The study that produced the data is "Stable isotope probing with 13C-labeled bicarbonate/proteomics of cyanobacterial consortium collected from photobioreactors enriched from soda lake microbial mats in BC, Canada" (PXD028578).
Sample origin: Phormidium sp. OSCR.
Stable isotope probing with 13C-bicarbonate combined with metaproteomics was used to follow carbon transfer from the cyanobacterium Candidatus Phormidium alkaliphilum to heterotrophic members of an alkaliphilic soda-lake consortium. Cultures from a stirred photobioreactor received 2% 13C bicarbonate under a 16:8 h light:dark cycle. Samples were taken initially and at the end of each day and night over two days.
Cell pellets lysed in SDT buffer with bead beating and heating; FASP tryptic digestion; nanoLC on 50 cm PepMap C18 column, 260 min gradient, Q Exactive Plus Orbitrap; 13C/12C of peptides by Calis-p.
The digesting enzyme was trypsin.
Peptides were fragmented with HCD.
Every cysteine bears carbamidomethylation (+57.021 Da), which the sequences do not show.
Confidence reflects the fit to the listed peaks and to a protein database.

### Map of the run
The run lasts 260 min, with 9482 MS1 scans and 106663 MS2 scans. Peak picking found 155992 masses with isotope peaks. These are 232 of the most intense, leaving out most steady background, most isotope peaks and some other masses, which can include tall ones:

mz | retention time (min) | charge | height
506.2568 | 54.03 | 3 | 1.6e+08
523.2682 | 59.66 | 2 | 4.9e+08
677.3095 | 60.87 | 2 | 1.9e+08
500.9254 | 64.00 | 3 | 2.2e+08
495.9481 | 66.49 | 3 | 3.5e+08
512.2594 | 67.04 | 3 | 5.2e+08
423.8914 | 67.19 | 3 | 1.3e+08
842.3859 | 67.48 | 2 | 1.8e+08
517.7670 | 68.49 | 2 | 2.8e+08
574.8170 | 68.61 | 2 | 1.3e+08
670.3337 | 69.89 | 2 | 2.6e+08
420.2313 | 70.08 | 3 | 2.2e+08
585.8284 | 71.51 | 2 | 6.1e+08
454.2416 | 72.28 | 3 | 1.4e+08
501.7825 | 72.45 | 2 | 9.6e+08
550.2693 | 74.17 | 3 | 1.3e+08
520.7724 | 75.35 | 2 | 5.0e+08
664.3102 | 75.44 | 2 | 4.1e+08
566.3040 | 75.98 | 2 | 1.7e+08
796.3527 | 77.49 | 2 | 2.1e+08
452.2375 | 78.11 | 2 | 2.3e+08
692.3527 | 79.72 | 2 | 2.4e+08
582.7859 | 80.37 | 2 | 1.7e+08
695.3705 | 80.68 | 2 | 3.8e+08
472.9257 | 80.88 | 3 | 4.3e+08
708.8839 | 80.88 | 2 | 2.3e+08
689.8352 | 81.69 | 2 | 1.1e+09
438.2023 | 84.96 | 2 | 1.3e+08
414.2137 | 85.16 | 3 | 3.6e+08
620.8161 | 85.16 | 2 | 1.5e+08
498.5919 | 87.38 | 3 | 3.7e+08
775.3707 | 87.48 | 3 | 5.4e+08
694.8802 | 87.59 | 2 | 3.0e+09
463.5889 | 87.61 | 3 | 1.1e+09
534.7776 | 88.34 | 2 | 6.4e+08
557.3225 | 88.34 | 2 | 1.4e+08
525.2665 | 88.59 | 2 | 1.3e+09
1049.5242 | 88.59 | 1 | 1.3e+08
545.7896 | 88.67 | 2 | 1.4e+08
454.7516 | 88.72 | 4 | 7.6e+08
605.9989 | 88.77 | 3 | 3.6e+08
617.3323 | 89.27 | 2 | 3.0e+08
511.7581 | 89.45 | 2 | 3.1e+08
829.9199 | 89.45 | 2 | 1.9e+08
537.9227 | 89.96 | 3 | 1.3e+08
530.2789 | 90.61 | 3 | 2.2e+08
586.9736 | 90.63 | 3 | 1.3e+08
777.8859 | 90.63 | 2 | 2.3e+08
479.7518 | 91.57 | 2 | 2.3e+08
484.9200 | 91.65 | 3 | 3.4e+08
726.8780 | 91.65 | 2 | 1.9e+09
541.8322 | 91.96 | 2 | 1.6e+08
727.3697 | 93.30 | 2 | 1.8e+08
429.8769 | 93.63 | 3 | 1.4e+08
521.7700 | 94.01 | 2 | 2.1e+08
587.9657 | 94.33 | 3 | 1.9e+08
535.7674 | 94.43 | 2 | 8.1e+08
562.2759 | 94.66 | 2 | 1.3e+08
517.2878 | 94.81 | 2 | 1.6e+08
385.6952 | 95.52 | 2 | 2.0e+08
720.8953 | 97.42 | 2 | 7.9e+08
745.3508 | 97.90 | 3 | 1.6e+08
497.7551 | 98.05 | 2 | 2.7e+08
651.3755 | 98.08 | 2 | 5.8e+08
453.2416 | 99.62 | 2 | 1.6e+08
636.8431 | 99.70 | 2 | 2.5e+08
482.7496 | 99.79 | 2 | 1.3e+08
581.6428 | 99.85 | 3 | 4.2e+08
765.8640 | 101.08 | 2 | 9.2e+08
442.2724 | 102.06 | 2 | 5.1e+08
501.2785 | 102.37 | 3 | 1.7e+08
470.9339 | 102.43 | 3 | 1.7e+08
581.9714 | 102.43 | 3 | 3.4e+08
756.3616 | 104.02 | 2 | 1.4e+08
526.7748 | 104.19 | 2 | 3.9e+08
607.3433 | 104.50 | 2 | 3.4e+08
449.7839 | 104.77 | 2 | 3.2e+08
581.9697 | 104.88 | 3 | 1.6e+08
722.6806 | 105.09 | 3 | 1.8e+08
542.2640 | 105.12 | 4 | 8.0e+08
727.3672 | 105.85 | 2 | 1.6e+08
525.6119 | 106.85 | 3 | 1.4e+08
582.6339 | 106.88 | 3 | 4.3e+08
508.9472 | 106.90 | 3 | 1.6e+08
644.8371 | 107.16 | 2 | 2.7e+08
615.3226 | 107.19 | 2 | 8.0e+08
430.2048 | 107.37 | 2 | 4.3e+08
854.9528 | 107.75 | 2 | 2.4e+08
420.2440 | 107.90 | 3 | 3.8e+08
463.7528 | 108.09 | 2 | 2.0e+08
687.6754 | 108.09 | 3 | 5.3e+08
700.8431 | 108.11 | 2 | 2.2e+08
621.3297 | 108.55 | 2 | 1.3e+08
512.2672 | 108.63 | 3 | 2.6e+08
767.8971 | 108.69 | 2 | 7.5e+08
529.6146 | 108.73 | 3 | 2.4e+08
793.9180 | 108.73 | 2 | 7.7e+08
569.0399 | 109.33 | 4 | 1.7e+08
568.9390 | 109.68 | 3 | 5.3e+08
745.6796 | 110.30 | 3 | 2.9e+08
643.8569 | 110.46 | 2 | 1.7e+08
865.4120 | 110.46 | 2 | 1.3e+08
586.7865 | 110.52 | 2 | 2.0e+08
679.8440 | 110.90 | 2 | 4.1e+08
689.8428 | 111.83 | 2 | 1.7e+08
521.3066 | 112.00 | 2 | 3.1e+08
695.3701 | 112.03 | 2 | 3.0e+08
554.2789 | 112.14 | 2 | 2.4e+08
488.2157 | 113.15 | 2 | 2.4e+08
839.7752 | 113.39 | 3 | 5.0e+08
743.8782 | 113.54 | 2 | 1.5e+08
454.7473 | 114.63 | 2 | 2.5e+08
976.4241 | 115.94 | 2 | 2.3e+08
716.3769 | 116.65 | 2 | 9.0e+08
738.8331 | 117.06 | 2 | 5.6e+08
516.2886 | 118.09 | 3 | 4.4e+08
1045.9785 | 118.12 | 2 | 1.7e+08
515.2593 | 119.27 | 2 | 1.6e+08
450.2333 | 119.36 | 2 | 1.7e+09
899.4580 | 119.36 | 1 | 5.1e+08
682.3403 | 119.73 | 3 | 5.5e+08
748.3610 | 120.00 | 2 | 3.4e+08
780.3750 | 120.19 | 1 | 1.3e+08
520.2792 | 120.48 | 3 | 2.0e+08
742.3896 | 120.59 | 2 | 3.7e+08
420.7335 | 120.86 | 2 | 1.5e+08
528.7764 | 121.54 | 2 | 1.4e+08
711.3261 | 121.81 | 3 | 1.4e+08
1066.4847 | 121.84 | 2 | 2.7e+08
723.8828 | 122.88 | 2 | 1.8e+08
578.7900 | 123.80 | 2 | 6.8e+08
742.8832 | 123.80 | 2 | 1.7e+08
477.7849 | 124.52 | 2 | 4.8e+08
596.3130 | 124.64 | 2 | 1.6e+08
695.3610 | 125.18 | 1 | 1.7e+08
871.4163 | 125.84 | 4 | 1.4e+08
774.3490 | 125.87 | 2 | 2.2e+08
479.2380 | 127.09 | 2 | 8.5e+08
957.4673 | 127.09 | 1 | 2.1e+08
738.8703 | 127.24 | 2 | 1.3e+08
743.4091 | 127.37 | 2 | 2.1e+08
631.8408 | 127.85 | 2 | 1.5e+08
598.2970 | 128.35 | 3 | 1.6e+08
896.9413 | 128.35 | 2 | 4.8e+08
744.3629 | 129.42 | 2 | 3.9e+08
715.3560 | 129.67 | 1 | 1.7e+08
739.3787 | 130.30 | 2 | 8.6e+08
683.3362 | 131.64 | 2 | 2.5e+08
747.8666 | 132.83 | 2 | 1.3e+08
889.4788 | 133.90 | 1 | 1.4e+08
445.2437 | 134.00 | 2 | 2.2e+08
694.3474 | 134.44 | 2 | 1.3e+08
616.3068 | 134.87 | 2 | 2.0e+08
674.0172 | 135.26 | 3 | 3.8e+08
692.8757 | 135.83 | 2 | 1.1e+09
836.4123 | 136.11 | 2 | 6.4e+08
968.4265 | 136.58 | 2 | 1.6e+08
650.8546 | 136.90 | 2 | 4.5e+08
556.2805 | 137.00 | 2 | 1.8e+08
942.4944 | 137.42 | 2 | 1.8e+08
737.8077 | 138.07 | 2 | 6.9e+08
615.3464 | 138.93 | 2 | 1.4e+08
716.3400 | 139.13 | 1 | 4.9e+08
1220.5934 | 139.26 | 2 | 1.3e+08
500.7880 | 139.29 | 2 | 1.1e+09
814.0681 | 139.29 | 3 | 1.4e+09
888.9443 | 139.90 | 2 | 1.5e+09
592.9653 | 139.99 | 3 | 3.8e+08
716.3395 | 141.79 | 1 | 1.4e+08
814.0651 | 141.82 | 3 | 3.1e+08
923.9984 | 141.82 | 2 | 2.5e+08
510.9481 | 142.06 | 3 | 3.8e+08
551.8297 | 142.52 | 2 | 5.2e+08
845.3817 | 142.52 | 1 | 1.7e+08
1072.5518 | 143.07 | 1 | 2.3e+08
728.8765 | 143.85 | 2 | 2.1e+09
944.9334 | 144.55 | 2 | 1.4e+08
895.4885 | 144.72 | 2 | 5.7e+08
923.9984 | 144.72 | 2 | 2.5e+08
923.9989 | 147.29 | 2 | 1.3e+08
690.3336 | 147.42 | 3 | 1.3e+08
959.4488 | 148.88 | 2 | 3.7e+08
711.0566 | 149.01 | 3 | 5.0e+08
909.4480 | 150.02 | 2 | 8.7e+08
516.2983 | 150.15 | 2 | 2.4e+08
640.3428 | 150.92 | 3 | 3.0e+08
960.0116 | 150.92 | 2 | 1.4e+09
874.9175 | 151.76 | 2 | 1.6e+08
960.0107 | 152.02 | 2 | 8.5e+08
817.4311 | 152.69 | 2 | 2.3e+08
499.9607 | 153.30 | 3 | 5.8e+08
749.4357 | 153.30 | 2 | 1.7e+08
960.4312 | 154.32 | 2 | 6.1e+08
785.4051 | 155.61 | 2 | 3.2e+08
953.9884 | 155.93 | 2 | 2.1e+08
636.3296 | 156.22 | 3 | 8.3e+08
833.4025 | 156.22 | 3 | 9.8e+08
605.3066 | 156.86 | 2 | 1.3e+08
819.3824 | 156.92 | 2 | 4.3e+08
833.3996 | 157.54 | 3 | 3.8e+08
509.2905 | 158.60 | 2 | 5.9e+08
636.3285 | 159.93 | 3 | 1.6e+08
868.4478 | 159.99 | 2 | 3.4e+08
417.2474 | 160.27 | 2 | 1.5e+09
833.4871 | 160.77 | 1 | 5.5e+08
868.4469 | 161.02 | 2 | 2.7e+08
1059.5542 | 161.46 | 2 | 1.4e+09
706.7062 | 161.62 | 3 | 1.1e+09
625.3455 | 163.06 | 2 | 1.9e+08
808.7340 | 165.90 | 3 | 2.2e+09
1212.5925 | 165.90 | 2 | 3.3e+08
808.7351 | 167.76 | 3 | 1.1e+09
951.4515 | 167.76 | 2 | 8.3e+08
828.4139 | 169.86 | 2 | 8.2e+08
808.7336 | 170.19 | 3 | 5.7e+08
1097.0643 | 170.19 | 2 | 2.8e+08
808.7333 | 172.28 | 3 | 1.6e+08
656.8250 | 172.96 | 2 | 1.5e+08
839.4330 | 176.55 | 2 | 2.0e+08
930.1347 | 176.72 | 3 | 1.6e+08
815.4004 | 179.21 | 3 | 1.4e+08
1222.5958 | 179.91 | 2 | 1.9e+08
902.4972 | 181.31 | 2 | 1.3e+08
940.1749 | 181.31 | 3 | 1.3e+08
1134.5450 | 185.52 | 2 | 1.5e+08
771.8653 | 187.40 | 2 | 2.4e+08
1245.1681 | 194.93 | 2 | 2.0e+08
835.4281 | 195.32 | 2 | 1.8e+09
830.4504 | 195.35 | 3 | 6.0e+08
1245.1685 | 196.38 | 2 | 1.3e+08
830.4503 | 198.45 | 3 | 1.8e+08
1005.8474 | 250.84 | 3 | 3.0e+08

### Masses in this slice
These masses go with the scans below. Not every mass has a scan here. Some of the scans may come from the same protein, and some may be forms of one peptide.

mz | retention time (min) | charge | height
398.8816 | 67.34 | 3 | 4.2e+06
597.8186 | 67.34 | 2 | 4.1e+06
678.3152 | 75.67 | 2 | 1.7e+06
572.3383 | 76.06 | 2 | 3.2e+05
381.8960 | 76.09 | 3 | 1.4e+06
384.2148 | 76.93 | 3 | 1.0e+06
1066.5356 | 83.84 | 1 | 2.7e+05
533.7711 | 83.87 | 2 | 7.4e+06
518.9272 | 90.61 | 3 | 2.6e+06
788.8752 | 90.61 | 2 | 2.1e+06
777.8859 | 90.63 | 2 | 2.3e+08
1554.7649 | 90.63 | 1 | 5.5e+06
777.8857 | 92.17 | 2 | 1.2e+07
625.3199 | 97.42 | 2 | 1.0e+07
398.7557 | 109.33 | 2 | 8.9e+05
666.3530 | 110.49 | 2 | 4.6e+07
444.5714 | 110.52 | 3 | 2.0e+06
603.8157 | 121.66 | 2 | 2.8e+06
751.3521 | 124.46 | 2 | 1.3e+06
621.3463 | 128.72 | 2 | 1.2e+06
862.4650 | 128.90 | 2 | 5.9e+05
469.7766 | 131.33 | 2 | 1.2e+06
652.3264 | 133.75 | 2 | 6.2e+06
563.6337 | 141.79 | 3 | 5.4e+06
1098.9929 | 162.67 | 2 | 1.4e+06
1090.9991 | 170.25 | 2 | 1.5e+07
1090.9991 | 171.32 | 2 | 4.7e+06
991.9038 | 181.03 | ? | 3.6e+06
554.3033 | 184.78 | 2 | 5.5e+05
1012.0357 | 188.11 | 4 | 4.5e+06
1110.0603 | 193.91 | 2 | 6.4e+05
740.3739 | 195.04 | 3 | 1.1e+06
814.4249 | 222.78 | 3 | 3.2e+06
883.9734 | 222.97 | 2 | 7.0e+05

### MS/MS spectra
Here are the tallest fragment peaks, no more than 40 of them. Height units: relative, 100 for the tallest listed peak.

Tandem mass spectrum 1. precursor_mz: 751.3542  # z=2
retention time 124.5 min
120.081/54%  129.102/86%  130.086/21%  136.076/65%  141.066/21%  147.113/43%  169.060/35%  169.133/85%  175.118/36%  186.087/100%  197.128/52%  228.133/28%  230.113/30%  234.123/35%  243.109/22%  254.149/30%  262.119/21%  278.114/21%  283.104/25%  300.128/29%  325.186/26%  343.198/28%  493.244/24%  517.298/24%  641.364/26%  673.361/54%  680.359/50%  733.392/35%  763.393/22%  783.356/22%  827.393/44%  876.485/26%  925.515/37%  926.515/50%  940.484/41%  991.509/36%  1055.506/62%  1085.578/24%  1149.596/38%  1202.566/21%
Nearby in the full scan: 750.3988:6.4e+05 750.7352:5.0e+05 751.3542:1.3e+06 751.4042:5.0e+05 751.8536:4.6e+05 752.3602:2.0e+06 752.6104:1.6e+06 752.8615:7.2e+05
What each peak is: y1 at 147.113, y4 at 517.298, y5 at 680.359, y6 at 827.393, y7 at 940.484, y8 at 1055.506, y9 at 1202.566, b2 at 186.087, b3 at 300.128, y1-H2O at 129.102, y1-NH3 at 130.086, y6-CH4SO at 763.393, y7-CH4SO at 876.485, y8-CH4SO at 991.509, b2-NH3 at 169.060, b3-NH3 at 283.104, int NF-CO at 234.123, int NF at 262.119, imm F at 120.081, imm Y at 136.076
Likeliest peptide: ANNFDLM(+15.99)YEQIK
Certainty: 0.99
Source protein: Phosphoribulokinase (NIES30_12085, A0A1U7J4Y9, Phormidium tenue)

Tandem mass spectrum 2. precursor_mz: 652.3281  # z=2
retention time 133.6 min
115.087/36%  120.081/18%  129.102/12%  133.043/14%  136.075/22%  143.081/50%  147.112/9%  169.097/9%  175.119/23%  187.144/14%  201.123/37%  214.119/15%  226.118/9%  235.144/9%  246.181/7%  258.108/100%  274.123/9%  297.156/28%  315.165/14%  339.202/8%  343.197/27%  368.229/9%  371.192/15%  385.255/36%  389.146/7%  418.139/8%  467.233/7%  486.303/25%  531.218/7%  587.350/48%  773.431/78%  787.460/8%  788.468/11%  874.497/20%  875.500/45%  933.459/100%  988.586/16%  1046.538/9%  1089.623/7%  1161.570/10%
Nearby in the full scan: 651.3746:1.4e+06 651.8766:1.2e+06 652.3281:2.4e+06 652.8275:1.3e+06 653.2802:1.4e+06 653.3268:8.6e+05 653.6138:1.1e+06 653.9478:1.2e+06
What each peak is: y1 at 175.119, y3 at 385.255, y4 at 486.303, y5 at 587.350, y6 at 773.431, y7 at 933.459, y7^2 at 467.233, y8 at 1046.538, y9 at 1161.570, b2 at 143.081, b3 at 258.108, b4 at 371.192, b5 at 531.218, y3-NH3 at 368.229, a2 at 115.087, a4 at 343.197, int IC at 274.123, int DIC at 389.146, imm C(cam) at 133.043
Likeliest peptide: AADICWTTPLR
Certainty: 0.99

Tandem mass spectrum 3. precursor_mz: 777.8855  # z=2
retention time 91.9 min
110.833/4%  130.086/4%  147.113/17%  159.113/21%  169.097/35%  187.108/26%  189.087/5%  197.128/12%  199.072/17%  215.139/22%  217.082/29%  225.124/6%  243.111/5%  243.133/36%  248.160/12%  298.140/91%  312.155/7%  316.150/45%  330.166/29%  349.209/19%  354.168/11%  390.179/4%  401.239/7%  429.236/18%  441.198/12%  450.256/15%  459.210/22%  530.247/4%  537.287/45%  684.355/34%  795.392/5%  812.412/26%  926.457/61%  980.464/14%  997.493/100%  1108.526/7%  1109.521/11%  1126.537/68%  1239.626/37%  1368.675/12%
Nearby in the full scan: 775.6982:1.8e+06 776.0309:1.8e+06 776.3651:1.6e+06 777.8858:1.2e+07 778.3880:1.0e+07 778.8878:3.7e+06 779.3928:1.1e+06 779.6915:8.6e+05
What each peak is: y1 at 147.113, y2 at 248.160, y3 at 349.209, y4 at 450.256, y5 at 537.287, y6 at 684.355, y7 at 812.412, y8 at 926.457, y9 at 997.493, y10 at 1126.537, y11 at 1239.626, y12 at 1368.675, b2 at 187.108, b3 at 316.150, b4 at 429.236, y1-NH3 at 130.086, y7-NH3 at 795.392, y9-NH3 at 980.464, y10-H2O at 1108.526, b2-H2O at 169.097, b3-H2O at 298.140, a2 at 159.113, a4 at 401.239, int ST at 189.087, int SE-H2O at 199.072, int EL-CO at 215.139, int SE at 217.082, int EL-H2O at 225.124, int EL at 243.133, int SEL-H2O at 312.155, int SEL at 330.166, int NQF at 390.179, int SELE at 459.210
Likeliest peptide: VSELEANQFSTTTK
Certainty: 0.99

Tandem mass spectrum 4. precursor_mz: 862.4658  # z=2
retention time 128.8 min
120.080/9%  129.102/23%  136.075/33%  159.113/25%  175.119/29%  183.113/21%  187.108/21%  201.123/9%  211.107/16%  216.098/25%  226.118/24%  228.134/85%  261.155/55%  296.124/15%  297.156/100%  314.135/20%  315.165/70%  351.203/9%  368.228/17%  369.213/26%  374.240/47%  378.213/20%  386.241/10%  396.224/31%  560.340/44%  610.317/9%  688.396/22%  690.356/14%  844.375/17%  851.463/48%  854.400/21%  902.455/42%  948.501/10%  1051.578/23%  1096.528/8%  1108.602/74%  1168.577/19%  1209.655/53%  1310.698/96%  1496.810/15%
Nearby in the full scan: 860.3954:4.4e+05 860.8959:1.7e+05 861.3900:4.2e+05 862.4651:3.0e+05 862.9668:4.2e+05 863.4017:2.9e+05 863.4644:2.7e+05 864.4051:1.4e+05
What each peak is: y2 at 261.155, y3 at 374.240, y5 at 560.340, y6 at 688.396, y7 at 851.463, y9 at 1051.578, y10 at 1108.602, y11 at 1209.655, y12 at 1310.698, y14 at 1496.810, b2 at 228.134, b3 at 315.165, y1-H2O at 129.102, b2-NH3 at 211.107, b3-H2O at 297.156, b4-H2O at 396.224, int SV-CO at 159.113, int VT-H2O at 183.113, int SV at 187.108, int VT at 201.123, int QS at 216.098, imm Y at 136.075
Likeliest peptide: LNSVTTGSIYQSVINK
Certainty: 0.99

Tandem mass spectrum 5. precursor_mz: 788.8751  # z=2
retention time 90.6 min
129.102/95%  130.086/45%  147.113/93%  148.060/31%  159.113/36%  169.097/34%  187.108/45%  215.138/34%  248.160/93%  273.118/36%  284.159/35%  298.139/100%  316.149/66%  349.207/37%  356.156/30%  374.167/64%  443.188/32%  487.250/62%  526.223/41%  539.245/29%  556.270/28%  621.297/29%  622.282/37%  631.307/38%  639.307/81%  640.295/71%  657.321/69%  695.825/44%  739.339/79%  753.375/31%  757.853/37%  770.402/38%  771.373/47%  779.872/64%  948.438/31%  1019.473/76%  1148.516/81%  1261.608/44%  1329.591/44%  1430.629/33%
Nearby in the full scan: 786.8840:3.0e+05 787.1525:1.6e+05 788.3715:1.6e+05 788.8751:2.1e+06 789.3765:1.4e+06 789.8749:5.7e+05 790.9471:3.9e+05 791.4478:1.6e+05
What each peak is: no assignments
Likeliest peptide: unassigned

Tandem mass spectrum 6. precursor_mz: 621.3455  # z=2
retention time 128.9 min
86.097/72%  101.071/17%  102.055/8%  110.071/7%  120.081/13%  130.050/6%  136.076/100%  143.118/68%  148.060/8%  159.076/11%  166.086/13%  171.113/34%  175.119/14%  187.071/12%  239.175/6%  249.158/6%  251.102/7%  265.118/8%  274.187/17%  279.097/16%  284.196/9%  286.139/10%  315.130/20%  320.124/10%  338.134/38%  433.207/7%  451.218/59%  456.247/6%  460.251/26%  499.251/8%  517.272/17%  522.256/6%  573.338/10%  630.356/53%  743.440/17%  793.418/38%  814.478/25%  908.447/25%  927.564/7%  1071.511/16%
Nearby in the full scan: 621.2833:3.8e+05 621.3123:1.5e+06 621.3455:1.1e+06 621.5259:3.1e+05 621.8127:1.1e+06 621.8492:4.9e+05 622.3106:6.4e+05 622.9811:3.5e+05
What each peak is: y1 at 175.119, y5 at 517.272, y6 at 630.356, y7 at 743.440, y8 at 814.478, y9 at 927.564, b2 at 187.071, b3 at 315.130, b5 at 499.251, a2 at 159.076, imm L/I at 86.097, imm Q at 101.071
Likeliest peptide: DAQIAIIPSASR
Certainty: 0.99

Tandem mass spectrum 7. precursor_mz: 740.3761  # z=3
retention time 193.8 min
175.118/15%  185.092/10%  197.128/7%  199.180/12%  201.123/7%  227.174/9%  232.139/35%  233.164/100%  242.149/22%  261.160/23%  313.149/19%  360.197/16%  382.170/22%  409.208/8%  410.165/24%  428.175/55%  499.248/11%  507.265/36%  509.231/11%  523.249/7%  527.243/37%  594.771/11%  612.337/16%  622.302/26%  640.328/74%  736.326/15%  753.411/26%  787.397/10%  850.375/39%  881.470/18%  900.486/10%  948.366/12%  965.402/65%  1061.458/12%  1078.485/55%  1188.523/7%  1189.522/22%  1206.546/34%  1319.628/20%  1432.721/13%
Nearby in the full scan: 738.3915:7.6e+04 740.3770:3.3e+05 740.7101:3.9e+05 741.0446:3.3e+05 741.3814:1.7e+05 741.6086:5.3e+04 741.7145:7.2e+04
What each peak is: y1 at 175.118, y2 at 232.139, y3 at 360.197, y4 at 507.265, y6 at 736.326, y7 at 850.375, y8 at 965.402, y9 at 1078.485, y10 at 1206.546, y11 at 1319.628, y12 at 1432.721, b2 at 261.160, b8 at 787.397, b9 at 900.486, y8-NH3 at 948.366, y9-NH3 at 1061.458, y10-H2O at 1188.523, y10-NH3 at 1189.522, y10-H2O^2 at 594.771, a2 at 233.164, int PS at 185.092, int LI-CO at 199.180, int LI at 227.174, int IQ at 242.149, int PSGA at 313.149, int PSGAD at 428.175, int PSGADV at 527.243
Likeliest peptide: FIPSGADVLIQLDNNDFQGR
Certainty: 0.99

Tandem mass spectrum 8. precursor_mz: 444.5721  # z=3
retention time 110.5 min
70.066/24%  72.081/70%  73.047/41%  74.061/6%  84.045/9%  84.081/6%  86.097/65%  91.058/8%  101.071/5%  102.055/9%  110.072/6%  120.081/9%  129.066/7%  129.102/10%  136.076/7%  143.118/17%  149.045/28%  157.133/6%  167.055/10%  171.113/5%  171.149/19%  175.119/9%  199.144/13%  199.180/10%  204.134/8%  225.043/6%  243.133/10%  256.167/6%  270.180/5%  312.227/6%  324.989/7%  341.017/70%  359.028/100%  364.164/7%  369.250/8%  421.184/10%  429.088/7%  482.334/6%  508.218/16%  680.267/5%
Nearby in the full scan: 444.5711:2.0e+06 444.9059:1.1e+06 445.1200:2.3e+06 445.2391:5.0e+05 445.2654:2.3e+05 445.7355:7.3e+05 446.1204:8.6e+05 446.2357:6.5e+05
What each peak is: y1^2 at 74.061, y2 at 204.134, y3 at 364.164, y4 at 421.184, y5 at 508.218, y7 at 680.267, b2 at 199.144, b3 at 312.227, b5 at 482.334, y1-H2O at 129.102, a2 at 171.149, int IGV at 270.180, imm V at 72.081, imm K-NH3 at 84.081, imm L/I at 86.097
Likeliest peptide: VVLIGVAGDSGCGK
Certainty: 0.99
Source protein: Phosphoribulokinase (NIES30_12085, A0A1U7J4Y9, Phormidium tenue)

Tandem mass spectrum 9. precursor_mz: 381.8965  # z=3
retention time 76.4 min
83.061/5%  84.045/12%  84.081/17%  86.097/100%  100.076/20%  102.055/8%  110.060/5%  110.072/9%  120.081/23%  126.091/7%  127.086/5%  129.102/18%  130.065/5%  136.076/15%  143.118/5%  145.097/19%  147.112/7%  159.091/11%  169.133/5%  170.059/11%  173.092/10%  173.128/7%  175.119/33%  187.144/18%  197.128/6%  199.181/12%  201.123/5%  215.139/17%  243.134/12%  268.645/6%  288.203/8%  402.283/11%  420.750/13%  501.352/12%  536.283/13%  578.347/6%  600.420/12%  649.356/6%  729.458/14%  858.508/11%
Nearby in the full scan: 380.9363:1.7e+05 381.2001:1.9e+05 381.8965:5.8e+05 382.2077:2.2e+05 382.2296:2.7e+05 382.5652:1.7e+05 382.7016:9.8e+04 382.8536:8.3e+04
What each peak is: y1 at 175.119, y3 at 402.283, y4 at 501.352, y5 at 600.420, y6 at 729.458, y7 at 858.508, b2 at 173.092, y7-H2O^2 at 420.750, a2 at 145.097, int TL-CO at 187.144, int TL-H2O at 197.128, int TL at 215.139, int LE at 243.134, imm E-H2O at 84.045, imm K-NH3 at 84.081, imm L/I at 86.097, imm E at 102.055
Likeliest peptide: ATLEEVVVKR
Certainty: 0.99

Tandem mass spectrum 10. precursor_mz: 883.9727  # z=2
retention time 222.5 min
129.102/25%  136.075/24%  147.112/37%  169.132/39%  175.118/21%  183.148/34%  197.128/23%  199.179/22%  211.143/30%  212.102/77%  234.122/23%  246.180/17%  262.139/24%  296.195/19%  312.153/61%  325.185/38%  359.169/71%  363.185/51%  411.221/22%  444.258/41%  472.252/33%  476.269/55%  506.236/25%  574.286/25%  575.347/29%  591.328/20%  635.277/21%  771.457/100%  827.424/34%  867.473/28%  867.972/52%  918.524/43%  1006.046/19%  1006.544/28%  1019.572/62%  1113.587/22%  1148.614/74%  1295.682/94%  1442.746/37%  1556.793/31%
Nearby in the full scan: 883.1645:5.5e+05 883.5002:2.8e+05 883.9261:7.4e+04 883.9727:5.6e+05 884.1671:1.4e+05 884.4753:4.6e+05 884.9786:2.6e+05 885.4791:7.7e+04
What each peak is: y1 at 147.112, y2 at 262.139, y3 at 363.185, y4 at 476.269, y7 at 771.457, y8 at 918.524, y9 at 1019.572, y10 at 1148.614, y11 at 1295.682, y12 at 1442.746, y13 at 1556.793, y14^2 at 827.424, b2 at 211.143, b3 at 325.185, b4 at 472.252, y1-H2O at 129.102, a2 at 183.148, a4 at 444.258, int PV-CO at 169.132, int PV at 197.128, int PN at 212.102, int PVV at 296.195, int PNF at 359.169, int PNFF at 506.236, int PNFFE at 635.277
Likeliest peptide: LPNFFETFPVVLTDK
Certainty: 0.99

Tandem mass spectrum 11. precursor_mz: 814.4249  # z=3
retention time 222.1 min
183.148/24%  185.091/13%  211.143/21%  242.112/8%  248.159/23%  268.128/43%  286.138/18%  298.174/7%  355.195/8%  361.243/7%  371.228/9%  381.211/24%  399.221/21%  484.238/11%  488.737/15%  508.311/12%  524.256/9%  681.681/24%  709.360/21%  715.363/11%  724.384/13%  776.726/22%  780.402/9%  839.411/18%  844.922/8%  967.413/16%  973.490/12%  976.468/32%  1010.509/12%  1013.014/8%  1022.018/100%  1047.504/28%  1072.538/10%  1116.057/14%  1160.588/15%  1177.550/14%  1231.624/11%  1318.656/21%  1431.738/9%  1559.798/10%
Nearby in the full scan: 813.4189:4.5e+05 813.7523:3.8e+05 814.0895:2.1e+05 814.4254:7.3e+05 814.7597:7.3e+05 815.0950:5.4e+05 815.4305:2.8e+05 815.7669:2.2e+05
What each peak is: y2 at 248.159, y3 at 361.243, y4 at 508.311, y6 at 724.384, y7 at 839.411, y8 at 976.468, y8^2 at 488.737, y9 at 1047.504, y9^2 at 524.256, y10 at 1160.588, y11 at 1231.624, y12 at 1318.656, y13 at 1431.738, y15 at 1559.798, y15^2 at 780.402, y16^2 at 844.922, y19^2 at 973.490, y20^2 at 1022.018, y21^2 at 1072.538, y21^3 at 715.363, y22^2 at 1116.057, y23^3 at 776.726, b2 at 211.143, b3 at 298.174, b4 at 399.221, b11 at 1010.509, y20-H2O^2 at 1013.014, b4-H2O at 381.211, a2 at 183.148, a4 at 371.228, int PS at 185.091, int PGS at 242.112, int PST-H2O at 268.128, int PST at 286.138, int PGSL at 355.195, int PGSLE at 484.238
Likeliest peptide: IPSTPGSLEGALSALAHDSEFLTK
Certainty: 0.99

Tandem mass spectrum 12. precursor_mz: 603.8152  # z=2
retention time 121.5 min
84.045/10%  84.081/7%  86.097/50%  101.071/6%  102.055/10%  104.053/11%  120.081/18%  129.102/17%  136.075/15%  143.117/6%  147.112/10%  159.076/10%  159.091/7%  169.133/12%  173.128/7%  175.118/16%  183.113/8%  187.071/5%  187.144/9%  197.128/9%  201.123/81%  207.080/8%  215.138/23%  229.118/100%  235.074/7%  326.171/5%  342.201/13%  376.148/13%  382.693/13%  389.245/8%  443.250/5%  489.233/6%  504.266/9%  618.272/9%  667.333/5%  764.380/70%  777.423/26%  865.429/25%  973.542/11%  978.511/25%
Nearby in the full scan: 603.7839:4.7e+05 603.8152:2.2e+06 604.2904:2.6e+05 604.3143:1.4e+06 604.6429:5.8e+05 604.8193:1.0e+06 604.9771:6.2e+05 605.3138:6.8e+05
What each peak is: y1 at 147.112, y4 at 504.266, y5 at 667.333, y6 at 764.380, y6^2 at 382.693, y7 at 865.429, y8 at 978.511, b2 at 229.118, b3 at 342.201, b4 at 443.250, y1-H2O at 129.102, a2 at 201.123, int LT-CO at 187.144, int LT-H2O at 197.128, int LT at 215.138, int PYD at 376.148, int PYDL at 489.233, int PYDLE at 618.272, imm E-H2O at 84.045, imm K-NH3 at 84.081, imm L/I at 86.097, imm E at 102.055, imm Y at 136.075
Likeliest peptide: VELTPYDLEK
Certainty: 0.99

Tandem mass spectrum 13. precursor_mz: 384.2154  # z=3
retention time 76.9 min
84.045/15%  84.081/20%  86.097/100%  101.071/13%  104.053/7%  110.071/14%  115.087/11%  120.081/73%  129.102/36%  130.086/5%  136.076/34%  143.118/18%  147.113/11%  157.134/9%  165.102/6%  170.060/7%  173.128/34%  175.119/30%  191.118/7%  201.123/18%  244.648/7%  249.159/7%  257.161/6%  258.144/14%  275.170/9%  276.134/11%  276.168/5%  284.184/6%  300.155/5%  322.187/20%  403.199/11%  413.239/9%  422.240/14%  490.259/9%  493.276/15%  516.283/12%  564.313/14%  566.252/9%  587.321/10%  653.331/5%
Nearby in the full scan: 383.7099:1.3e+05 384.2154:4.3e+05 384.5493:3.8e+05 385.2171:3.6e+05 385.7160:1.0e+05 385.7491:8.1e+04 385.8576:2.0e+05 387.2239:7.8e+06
What each peak is: y1 at 147.113, y2 at 275.170, y3 at 422.240, y4 at 493.276, y5 at 564.313, b3 at 403.199, b4 at 516.283, b5 at 587.321, y1-H2O at 129.102, y1-NH3 at 130.086, y2-H2O at 257.161, y2-NH3 at 258.144, int FQ at 276.134, imm Q-NH3 at 84.045, imm K-NH3 at 84.081, imm L/I at 86.097, imm Q at 101.071, imm M at 104.053, imm F at 120.081
Likeliest peptide: MKE(+14.02)LAAAFQK
Certainty: 0.60
Other possibilities: MK(+14.02)ELAAAFQK, 0.25

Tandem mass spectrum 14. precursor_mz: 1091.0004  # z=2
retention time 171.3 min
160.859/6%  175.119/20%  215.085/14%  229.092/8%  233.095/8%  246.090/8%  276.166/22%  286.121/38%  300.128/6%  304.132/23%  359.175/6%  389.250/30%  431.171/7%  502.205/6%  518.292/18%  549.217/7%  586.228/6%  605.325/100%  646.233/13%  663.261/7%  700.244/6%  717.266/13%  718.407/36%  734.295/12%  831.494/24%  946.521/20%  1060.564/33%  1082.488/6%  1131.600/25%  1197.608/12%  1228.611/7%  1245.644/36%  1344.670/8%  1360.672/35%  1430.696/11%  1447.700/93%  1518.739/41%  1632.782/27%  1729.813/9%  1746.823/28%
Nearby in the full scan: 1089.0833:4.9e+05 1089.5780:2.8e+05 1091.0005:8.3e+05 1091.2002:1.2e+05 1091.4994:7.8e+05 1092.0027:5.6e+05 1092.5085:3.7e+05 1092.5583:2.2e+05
What each peak is: no assignments
Likeliest peptide: not identified

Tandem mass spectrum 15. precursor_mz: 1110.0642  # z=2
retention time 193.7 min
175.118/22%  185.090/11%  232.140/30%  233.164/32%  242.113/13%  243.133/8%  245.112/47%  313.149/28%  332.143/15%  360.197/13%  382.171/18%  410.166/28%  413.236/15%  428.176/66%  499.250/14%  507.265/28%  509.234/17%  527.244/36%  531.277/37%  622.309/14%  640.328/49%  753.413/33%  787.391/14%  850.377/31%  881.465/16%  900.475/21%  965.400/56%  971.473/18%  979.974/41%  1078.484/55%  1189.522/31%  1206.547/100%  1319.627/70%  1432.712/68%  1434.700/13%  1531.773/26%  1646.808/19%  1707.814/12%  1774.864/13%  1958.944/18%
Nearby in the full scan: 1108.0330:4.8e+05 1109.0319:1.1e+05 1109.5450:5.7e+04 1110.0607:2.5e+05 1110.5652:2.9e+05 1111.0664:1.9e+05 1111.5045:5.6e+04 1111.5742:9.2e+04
The same neutral mass as scan 7, at another charge and at about the same time. The peaks in common include that scan's y3, y4, y7, y8, y9, y10, y11 and y12.
What each peak is: y1 at 175.118, y2 at 232.140, y3 at 360.197, y4 at 507.265, y7 at 850.377, y8 at 965.400, y9 at 1078.484, y10 at 1206.547, y11 at 1319.627, y12 at 1432.712, y13 at 1531.773, y14 at 1646.808, y16 at 1774.864, y18 at 1958.944, y18^2 at 979.974, b8 at 787.391, b9 at 900.475, y10-NH3 at 1189.522, y18-NH3^2 at 971.473, a2 at 233.164, int PS at 185.090, int PSG at 242.113, int PSGA at 313.149, int PSGAD at 428.176, int PSGADV at 527.244
Likeliest peptide: FIPSGADVLIQLDNNDFQGR
Certainty: 0.90

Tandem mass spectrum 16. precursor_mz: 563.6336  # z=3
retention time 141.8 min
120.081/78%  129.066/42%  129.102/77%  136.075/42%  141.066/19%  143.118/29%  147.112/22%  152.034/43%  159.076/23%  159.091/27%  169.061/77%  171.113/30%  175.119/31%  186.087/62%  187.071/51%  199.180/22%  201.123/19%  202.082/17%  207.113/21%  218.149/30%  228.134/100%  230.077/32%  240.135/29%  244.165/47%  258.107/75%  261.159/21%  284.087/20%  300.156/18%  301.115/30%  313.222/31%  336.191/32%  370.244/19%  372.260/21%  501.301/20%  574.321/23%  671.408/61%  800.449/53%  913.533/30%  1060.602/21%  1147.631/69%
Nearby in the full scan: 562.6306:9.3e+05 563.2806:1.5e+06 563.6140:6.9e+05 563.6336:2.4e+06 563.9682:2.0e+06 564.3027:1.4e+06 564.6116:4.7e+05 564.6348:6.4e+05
What each peak is: y1 at 147.112, y2 at 244.165, y3 at 372.260, y4 at 501.301, y6 at 671.408, y7 at 800.449, y8 at 913.533, y9 at 1060.602, y10 at 1147.631, y10^2 at 574.321, b2 at 186.087, b3 at 301.115, y1-H2O at 129.102, b2-NH3 at 169.061, b3-NH3 at 284.087, int AV-CO at 143.118, int DA-CO at 159.076, int AV at 171.113, int DA at 187.071, int DAA at 258.107, int FL at 261.159, int LEG at 300.156, imm F at 120.081
Likeliest peptide: GQDAAVSFLEGIEKPK
Certainty: 0.99

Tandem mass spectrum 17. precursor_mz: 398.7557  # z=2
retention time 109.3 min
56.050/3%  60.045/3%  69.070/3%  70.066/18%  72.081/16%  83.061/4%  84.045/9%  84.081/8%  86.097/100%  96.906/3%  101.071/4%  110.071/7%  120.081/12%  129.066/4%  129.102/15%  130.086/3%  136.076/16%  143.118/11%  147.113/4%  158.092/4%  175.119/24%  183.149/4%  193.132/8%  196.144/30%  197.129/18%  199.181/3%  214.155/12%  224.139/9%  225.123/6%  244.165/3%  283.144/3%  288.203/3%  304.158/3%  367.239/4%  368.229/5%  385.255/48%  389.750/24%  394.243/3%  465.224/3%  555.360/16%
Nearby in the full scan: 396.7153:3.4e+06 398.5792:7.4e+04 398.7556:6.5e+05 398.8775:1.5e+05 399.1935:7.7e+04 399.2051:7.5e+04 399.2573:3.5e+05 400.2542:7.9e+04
What each peak is: y1 at 175.119, y2 at 288.203, y3 at 385.255, y5 at 555.360, y1-NH3 at 158.092, y3-NH3 at 368.229, b2-H2O at 224.139, b2-NH3 at 225.123, b4-H2O at 394.243, a1 at 101.071, a2 at 214.155, precursor-H2O^2 at 389.750, imm P at 70.066, imm Q-NH3 at 84.045, imm L/I at 86.097
Likeliest peptide: QLGLPIR
Certainty: 0.98
Source protein: Signal recognition particle receptor FtsY (ftsY, K9VJD6, Phormidium nigroviride)

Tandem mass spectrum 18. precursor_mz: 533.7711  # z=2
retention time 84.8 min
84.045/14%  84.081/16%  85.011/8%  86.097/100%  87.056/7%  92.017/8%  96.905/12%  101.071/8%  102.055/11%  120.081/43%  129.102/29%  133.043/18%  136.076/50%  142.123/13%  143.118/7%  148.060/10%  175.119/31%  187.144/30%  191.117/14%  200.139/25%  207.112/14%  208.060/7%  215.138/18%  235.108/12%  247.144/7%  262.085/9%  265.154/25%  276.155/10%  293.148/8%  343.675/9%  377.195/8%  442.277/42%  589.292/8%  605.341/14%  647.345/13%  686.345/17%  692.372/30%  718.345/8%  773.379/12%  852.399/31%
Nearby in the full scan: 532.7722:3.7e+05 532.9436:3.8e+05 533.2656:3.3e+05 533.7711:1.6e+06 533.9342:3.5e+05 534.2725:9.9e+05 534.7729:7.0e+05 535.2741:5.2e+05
What each peak is: y1 at 175.119, y4 at 442.277, y5 at 605.341, y6 at 692.372, y7 at 852.399, b2 at 215.138, a2 at 187.144, int TC at 262.085, imm L/I at 86.097, imm C(cam) at 133.043, imm Y at 136.076
Likeliest peptide: LTCSYPGIR
Certainty: 0.99
Source protein: Phosphoribulokinase (NIES30_12085, A0A1U7J4Y9, Phormidium tenue)

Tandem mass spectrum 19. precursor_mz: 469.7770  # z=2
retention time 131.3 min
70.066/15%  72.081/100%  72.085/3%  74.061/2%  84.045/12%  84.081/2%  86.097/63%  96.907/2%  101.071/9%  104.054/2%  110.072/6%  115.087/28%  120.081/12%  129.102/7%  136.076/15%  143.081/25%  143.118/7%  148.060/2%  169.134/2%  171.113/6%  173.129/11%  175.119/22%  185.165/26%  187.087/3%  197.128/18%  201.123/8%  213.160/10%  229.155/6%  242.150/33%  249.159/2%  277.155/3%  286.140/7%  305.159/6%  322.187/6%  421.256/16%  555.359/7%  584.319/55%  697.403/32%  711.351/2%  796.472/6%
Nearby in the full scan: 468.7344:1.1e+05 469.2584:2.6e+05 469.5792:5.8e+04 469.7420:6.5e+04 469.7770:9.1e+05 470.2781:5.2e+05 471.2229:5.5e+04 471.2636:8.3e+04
What each peak is: y1 at 175.119, y2 at 322.187, y3 at 421.256, y4 at 584.319, y5 at 697.403, y6 at 796.472, b2 at 143.081, b3 at 242.150, y2-NH3 at 305.159, a2 at 115.087, int AV-CO at 143.118, int AV at 171.113, int VL-CO at 185.165, int VL at 213.160, int LY-CO at 249.159, int LY at 277.155, imm V at 72.081, imm L/I at 86.097, imm F at 120.081, imm Y at 136.076
Likeliest peptide: AAVLYVFR
Certainty: 0.99
Source protein: 5-oxoprolinase (ATP-hydrolysing) (Osc7112_3941, K9VJK1, Phormidium nigroviride)

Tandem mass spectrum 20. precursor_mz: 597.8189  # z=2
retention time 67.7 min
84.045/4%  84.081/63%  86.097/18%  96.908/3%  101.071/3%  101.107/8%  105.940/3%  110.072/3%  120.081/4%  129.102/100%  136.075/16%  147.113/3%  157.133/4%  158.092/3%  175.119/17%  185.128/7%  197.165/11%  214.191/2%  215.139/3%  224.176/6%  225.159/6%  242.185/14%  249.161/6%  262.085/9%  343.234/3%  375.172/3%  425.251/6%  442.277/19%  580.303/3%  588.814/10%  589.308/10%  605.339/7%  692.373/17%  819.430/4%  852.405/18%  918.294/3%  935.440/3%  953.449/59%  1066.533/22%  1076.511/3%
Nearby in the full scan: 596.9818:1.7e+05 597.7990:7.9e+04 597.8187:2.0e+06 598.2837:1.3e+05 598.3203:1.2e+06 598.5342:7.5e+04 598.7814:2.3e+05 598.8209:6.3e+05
Relative to scan 18, the neutral mass is about 128.10 Da heavier. Recurring here: that scan's y1, y4, y5, y6 and y7. Moved by the same mass: that scan's b2 to 343.234 (b3 here).
What each peak is: y1 at 175.119, y4 at 442.277, y5 at 605.339, y6 at 692.373, y7 at 852.405, y8 at 953.449, y9 at 1066.533, b2 at 242.185, b3 at 343.234, y1-NH3 at 158.092, y4-NH3 at 425.251, y8-H2O at 935.440, b2-H2O at 224.176, b2-NH3 at 225.159, a1 at 101.107, a2 at 214.191, precursor-H2O^2 at 588.814, precursor-NH3^2 at 589.308, int LT at 215.139, int TC at 262.085, int LTC at 375.172, imm K-NH3 at 84.081, imm L/I at 86.097, imm Y at 136.075
Likeliest peptide: KLTCSYPGIR
Certainty: 0.99
Source protein: Phosphoribulokinase (NIES30_12085, A0A1U7J4Y9, Phormidium tenue)

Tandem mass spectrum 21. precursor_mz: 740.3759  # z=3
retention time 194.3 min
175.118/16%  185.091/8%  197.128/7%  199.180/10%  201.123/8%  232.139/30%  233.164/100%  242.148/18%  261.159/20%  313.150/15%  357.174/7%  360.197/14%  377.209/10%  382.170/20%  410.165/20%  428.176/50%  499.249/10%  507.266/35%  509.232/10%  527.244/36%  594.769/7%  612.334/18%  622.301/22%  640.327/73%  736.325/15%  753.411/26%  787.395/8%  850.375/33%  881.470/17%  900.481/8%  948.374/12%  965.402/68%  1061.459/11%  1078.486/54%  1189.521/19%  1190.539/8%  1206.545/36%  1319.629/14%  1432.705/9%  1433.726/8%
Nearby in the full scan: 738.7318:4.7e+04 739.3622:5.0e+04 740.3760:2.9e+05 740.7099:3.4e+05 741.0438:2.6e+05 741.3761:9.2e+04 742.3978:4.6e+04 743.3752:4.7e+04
The same precursor as scan 7. The peaks in common include that scan's y3, y4, y7, y8, y9, y10, y11 and y12.
What each peak is: y1 at 175.118, y2 at 232.139, y3 at 360.197, y4 at 507.266, y7 at 850.375, y8 at 965.402, y9 at 1078.486, y10 at 1206.545, y11 at 1319.629, y12 at 1432.705, b2 at 261.159, b8 at 787.395, b9 at 900.481, y8-NH3 at 948.374, y9-NH3 at 1061.459, y10-NH3 at 1189.521, y10-H2O^2 at 594.769, a2 at 233.164, int PS at 185.091, int IQ at 242.148, int PSGA at 313.150, int QLD at 357.174, int PSGAD at 428.176, int PSGADV at 527.244
Likeliest peptide: FIPSGADVLIQLDNNDFQGR
Certainty: 0.99

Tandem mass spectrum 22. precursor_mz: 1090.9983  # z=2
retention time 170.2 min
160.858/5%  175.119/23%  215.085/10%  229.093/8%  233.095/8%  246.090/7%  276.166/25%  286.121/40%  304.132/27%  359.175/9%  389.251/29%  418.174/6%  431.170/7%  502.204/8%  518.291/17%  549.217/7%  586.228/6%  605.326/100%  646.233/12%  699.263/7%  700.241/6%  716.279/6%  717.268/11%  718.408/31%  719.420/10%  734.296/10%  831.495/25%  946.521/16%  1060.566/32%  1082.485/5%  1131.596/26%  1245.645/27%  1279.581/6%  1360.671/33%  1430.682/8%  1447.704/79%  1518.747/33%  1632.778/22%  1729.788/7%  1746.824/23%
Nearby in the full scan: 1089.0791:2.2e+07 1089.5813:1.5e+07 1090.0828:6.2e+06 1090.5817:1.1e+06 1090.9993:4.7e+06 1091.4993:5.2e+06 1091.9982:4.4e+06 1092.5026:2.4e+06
What each peak is: no assignments
Likeliest peptide: unassigned

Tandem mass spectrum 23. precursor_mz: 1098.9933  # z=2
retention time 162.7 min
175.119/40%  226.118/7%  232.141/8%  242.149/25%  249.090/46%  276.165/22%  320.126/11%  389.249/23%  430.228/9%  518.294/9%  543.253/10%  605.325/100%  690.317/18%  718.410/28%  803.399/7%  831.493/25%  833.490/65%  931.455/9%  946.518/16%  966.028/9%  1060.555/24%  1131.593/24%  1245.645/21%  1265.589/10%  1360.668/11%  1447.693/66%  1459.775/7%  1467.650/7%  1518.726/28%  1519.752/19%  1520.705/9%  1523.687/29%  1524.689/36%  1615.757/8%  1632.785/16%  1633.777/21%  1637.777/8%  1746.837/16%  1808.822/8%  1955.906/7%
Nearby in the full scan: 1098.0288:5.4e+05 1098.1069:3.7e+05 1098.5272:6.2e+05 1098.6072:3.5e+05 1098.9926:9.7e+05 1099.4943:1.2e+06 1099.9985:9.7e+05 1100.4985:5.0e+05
What each peak is: no assignments
Likeliest peptide: unassigned

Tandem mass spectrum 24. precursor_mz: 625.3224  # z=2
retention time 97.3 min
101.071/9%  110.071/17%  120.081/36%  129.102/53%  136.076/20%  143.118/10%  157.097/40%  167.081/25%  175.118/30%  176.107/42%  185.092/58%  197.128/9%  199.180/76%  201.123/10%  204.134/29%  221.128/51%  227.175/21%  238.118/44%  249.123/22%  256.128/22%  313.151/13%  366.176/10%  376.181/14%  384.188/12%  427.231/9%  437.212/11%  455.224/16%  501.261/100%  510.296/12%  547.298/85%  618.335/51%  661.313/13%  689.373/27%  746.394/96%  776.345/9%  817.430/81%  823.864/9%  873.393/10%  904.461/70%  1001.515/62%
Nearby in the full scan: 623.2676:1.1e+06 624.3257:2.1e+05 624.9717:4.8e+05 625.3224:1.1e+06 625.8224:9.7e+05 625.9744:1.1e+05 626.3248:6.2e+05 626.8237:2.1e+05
What each peak is: y1 at 175.118, y5 at 547.298, y6 at 618.335, y7 at 689.373, y8 at 746.394, y9 at 817.430, y10 at 904.461, y11 at 1001.515, y11^2 at 501.261, b2 at 249.123, a2 at 221.128, int PS-CO at 157.097, int PS-H2O at 167.081, int PS at 185.092, int PSA-H2O at 238.118, int PSA at 256.128, int PSAG at 313.151, int PSAGA at 384.188, int PSAGAA at 455.224, imm F at 120.081
Likeliest peptide: FTPSAGAAPAGFR
Certainty: 0.99

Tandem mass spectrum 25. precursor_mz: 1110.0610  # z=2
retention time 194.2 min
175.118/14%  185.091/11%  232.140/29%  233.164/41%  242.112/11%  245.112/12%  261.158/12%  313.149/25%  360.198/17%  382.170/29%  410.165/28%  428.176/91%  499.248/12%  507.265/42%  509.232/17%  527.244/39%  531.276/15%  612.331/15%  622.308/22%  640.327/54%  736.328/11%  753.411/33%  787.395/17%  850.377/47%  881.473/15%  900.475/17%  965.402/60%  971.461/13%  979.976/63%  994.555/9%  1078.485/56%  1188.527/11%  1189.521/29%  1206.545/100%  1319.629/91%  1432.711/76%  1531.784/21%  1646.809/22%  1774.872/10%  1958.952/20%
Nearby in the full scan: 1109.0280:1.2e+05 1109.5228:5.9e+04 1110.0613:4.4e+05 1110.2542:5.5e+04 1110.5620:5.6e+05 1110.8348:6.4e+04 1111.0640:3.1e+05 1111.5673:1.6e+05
Same neutral mass as scan 7, in a different charge state and at about the same time. The peaks in common include that scan's y4, y6, y7, y8, y9, y10, y11 and y12.
What each peak is: y1 at 175.118, y2 at 232.140, y3 at 360.198, y4 at 507.265, y6 at 736.328, y7 at 850.377, y8 at 965.402, y9 at 1078.485, y10 at 1206.545, y11 at 1319.629, y12 at 1432.711, y13 at 1531.784, y14 at 1646.809, y16 at 1774.872, y18 at 1958.952, y18^2 at 979.976, b2 at 261.158, b8 at 787.395, b9 at 900.475, y10-H2O at 1188.527, y10-NH3 at 1189.521, y18-NH3^2 at 971.461, a2 at 233.164, int PS at 185.091, int PSG at 242.112, int PSGA at 313.149, int PSGAD at 428.176, int PSGADV at 527.244
Likeliest peptide: FIPSGADVLIQLDNNDFQGR
Certainty: 0.99

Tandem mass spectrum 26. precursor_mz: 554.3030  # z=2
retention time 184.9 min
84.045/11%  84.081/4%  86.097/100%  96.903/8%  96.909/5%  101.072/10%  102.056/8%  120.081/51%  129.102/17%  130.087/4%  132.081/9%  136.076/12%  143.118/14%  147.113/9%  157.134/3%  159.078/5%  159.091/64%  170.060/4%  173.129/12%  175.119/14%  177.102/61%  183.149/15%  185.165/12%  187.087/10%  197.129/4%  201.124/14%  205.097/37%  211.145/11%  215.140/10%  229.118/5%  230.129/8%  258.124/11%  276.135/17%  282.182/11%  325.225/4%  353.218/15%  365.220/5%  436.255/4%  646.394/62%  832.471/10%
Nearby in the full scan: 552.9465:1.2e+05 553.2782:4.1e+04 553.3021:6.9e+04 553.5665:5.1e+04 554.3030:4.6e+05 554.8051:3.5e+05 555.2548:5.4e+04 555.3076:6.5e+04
What each peak is: y1 at 147.113, y3 at 365.220, y4 at 436.255, y6 at 646.394, y7 at 832.471, b2 at 205.097, b3 at 276.135, y1-H2O at 129.102, y1-NH3 at 130.087, b2-H2O at 187.087, b3-H2O at 258.124, a2 at 177.102, int PL-CO at 183.149, int PL at 211.145, int PLA at 282.182, int PLAA at 353.218, imm K-NH3 at 84.081, imm L/I at 86.097, imm F at 120.081, imm W at 159.091
Likeliest peptide: GFAWPLAAFK
Certainty: 0.99

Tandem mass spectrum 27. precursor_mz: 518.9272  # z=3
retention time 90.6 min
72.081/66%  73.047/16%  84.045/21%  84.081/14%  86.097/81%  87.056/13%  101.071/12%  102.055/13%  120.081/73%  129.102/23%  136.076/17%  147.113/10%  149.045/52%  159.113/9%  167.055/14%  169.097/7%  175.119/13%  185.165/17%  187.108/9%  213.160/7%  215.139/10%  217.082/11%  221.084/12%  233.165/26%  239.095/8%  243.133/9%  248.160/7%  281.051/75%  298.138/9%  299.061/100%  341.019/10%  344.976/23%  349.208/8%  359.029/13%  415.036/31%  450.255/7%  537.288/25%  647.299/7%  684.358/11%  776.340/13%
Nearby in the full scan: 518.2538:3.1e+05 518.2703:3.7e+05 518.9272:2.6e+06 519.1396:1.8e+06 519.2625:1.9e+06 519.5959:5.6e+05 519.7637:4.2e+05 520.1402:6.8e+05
Same neutral mass as scan 3, at another charge. Shared peaks include that scan's b2, y1, y2, y3, y4, y5 and y6.
What each peak is: y1 at 147.113, y2 at 248.160, y3 at 349.208, y4 at 450.255, y5 at 537.288, y6 at 684.358, b2 at 187.108, y1-H2O at 129.102, b2-H2O at 169.097, b3-H2O at 298.138, a2 at 159.113, imm V at 72.081, imm E-H2O at 84.045, imm K-NH3 at 84.081, imm L/I at 86.097, imm N at 87.056, imm Q at 101.071, imm E at 102.055, imm F at 120.081
Likeliest peptide: VSELEANQFSTTTK
Certainty: 0.99

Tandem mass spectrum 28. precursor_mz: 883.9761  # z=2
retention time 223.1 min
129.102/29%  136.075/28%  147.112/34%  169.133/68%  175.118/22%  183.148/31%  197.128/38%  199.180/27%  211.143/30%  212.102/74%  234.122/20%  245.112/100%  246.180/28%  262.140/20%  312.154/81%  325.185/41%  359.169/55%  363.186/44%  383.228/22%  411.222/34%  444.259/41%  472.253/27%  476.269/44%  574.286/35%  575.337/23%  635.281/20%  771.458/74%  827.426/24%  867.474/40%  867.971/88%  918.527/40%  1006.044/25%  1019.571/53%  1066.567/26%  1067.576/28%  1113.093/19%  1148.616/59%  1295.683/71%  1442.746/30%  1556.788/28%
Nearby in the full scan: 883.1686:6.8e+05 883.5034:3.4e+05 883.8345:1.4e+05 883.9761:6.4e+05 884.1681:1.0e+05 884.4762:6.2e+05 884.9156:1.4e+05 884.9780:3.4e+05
The same precursor as scan 10. Shared peaks include that scan's y7, y8, y9, y10, y11, y12, y13 and y14^2.
What each peak is: y1 at 147.112, y2 at 262.140, y3 at 363.186, y4 at 476.269, y5 at 575.337, y7 at 771.458, y8 at 918.527, y9 at 1019.571, y10 at 1148.616, y11 at 1295.683, y12 at 1442.746, y13 at 1556.788, y14^2 at 827.426, b2 at 211.143, b3 at 325.185, b4 at 472.253, y1-H2O at 129.102, y2-NH3 at 245.112, a2 at 183.148, a4 at 444.259, int PV-CO at 169.133, int PV at 197.128, int PN at 212.102, int PNF at 359.169, int PNFFE at 635.281
Likeliest peptide: LPNFFETFPVVLTDK
Certainty: 0.99

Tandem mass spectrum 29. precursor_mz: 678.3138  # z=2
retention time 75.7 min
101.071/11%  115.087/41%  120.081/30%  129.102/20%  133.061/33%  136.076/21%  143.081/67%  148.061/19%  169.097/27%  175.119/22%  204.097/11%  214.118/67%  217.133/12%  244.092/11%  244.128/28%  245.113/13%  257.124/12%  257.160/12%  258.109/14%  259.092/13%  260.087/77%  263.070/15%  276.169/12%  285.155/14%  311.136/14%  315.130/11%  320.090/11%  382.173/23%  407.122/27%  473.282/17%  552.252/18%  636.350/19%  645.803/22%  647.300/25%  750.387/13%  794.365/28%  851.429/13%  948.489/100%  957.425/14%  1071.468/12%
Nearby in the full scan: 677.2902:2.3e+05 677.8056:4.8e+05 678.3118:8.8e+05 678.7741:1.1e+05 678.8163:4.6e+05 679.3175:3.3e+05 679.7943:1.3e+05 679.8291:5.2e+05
What each peak is: y1 at 148.061, y5 at 647.300, y6 at 794.365, y7 at 957.425, y8 at 1071.468, b2 at 143.081, b3 at 214.118, b4 at 285.155, y2-H2O at 258.109, y2-NH3 at 259.092, b5-NH3 at 382.173, a2 at 115.087, a4 at 257.160, int QD at 244.092, int AAN at 257.124, int FK at 276.169, int YF at 311.136, imm Q at 101.071, imm F at 120.081, imm Y at 136.076
Likeliest peptide: AAAANYFKQDQE
Certainty: 0.99

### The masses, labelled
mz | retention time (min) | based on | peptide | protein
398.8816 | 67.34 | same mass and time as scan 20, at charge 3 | KLTCSYPGIR | Phosphoribulokinase (A0A1U7J4Y9)
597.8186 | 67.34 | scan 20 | KLTCSYPGIR | Phosphoribulokinase (A0A1U7J4Y9)
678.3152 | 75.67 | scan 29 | AAAANYFKQDQE | -
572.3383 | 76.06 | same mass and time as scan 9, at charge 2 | ATLEEVVVKR | -
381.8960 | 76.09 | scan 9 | ATLEEVVVKR | -
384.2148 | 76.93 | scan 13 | MKE(+14.02)LAAAFQK (site uncertain) | -
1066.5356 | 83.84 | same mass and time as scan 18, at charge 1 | LTCSYPGIR | Phosphoribulokinase (A0A1U7J4Y9)
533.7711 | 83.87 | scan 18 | LTCSYPGIR | Phosphoribulokinase (A0A1U7J4Y9)
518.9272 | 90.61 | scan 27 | VSELEANQFSTTTK | -
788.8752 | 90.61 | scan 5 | unassigned | -
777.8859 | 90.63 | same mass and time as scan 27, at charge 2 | VSELEANQFSTTTK | -
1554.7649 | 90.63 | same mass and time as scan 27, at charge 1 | VSELEANQFSTTTK | -
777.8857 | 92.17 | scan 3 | VSELEANQFSTTTK | -
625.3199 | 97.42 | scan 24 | FTPSAGAAPAGFR | -
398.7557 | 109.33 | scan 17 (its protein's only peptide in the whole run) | QLGLPIR | ftsY (rests on one peptide)
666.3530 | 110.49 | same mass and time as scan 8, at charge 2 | VVLIGVAGDSGCGK | Phosphoribulokinase (A0A1U7J4Y9)
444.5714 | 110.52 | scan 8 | VVLIGVAGDSGCGK | Phosphoribulokinase (A0A1U7J4Y9)
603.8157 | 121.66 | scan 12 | VELTPYDLEK | -
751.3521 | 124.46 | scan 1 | ANNFDLM(+15.99)YEQIK | Phosphoribulokinase (A0A1U7J4Y9)
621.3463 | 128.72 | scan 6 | DAQIAIIPSASR | -
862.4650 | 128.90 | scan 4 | LNSVTTGSIYQSVINK | -
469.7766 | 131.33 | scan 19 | AAVLYVFR | 5-oxoprolinase (ATP-hydrolysing) (K9VJK1)
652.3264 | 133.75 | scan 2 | AADICWTTPLR | -
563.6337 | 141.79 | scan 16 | GQDAAVSFLEGIEKPK | -
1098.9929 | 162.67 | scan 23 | unassigned | -
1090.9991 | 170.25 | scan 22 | unassigned | -
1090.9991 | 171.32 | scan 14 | unassigned | -
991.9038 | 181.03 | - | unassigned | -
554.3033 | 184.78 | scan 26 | GFAWPLAAFK | -
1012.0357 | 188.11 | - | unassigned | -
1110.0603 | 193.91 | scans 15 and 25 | FIPSGADVLIQLDNNDFQGR | -
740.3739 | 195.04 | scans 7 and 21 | FIPSGADVLIQLDNNDFQGR | -
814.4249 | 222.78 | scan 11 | IPSTPGSLEGALSALAHDSEFLTK | -
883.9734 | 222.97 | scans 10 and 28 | LPNFFETFPVVLTDK | -

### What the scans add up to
- Scans 1, 8, 18 and 20: 4 peptides of Phosphoribulokinase (NIES30_12085, A0A1U7J4Y9, Phormidium tenue). These scans cover residues 8-21, 65-76 and 233-242 of its 336 residues.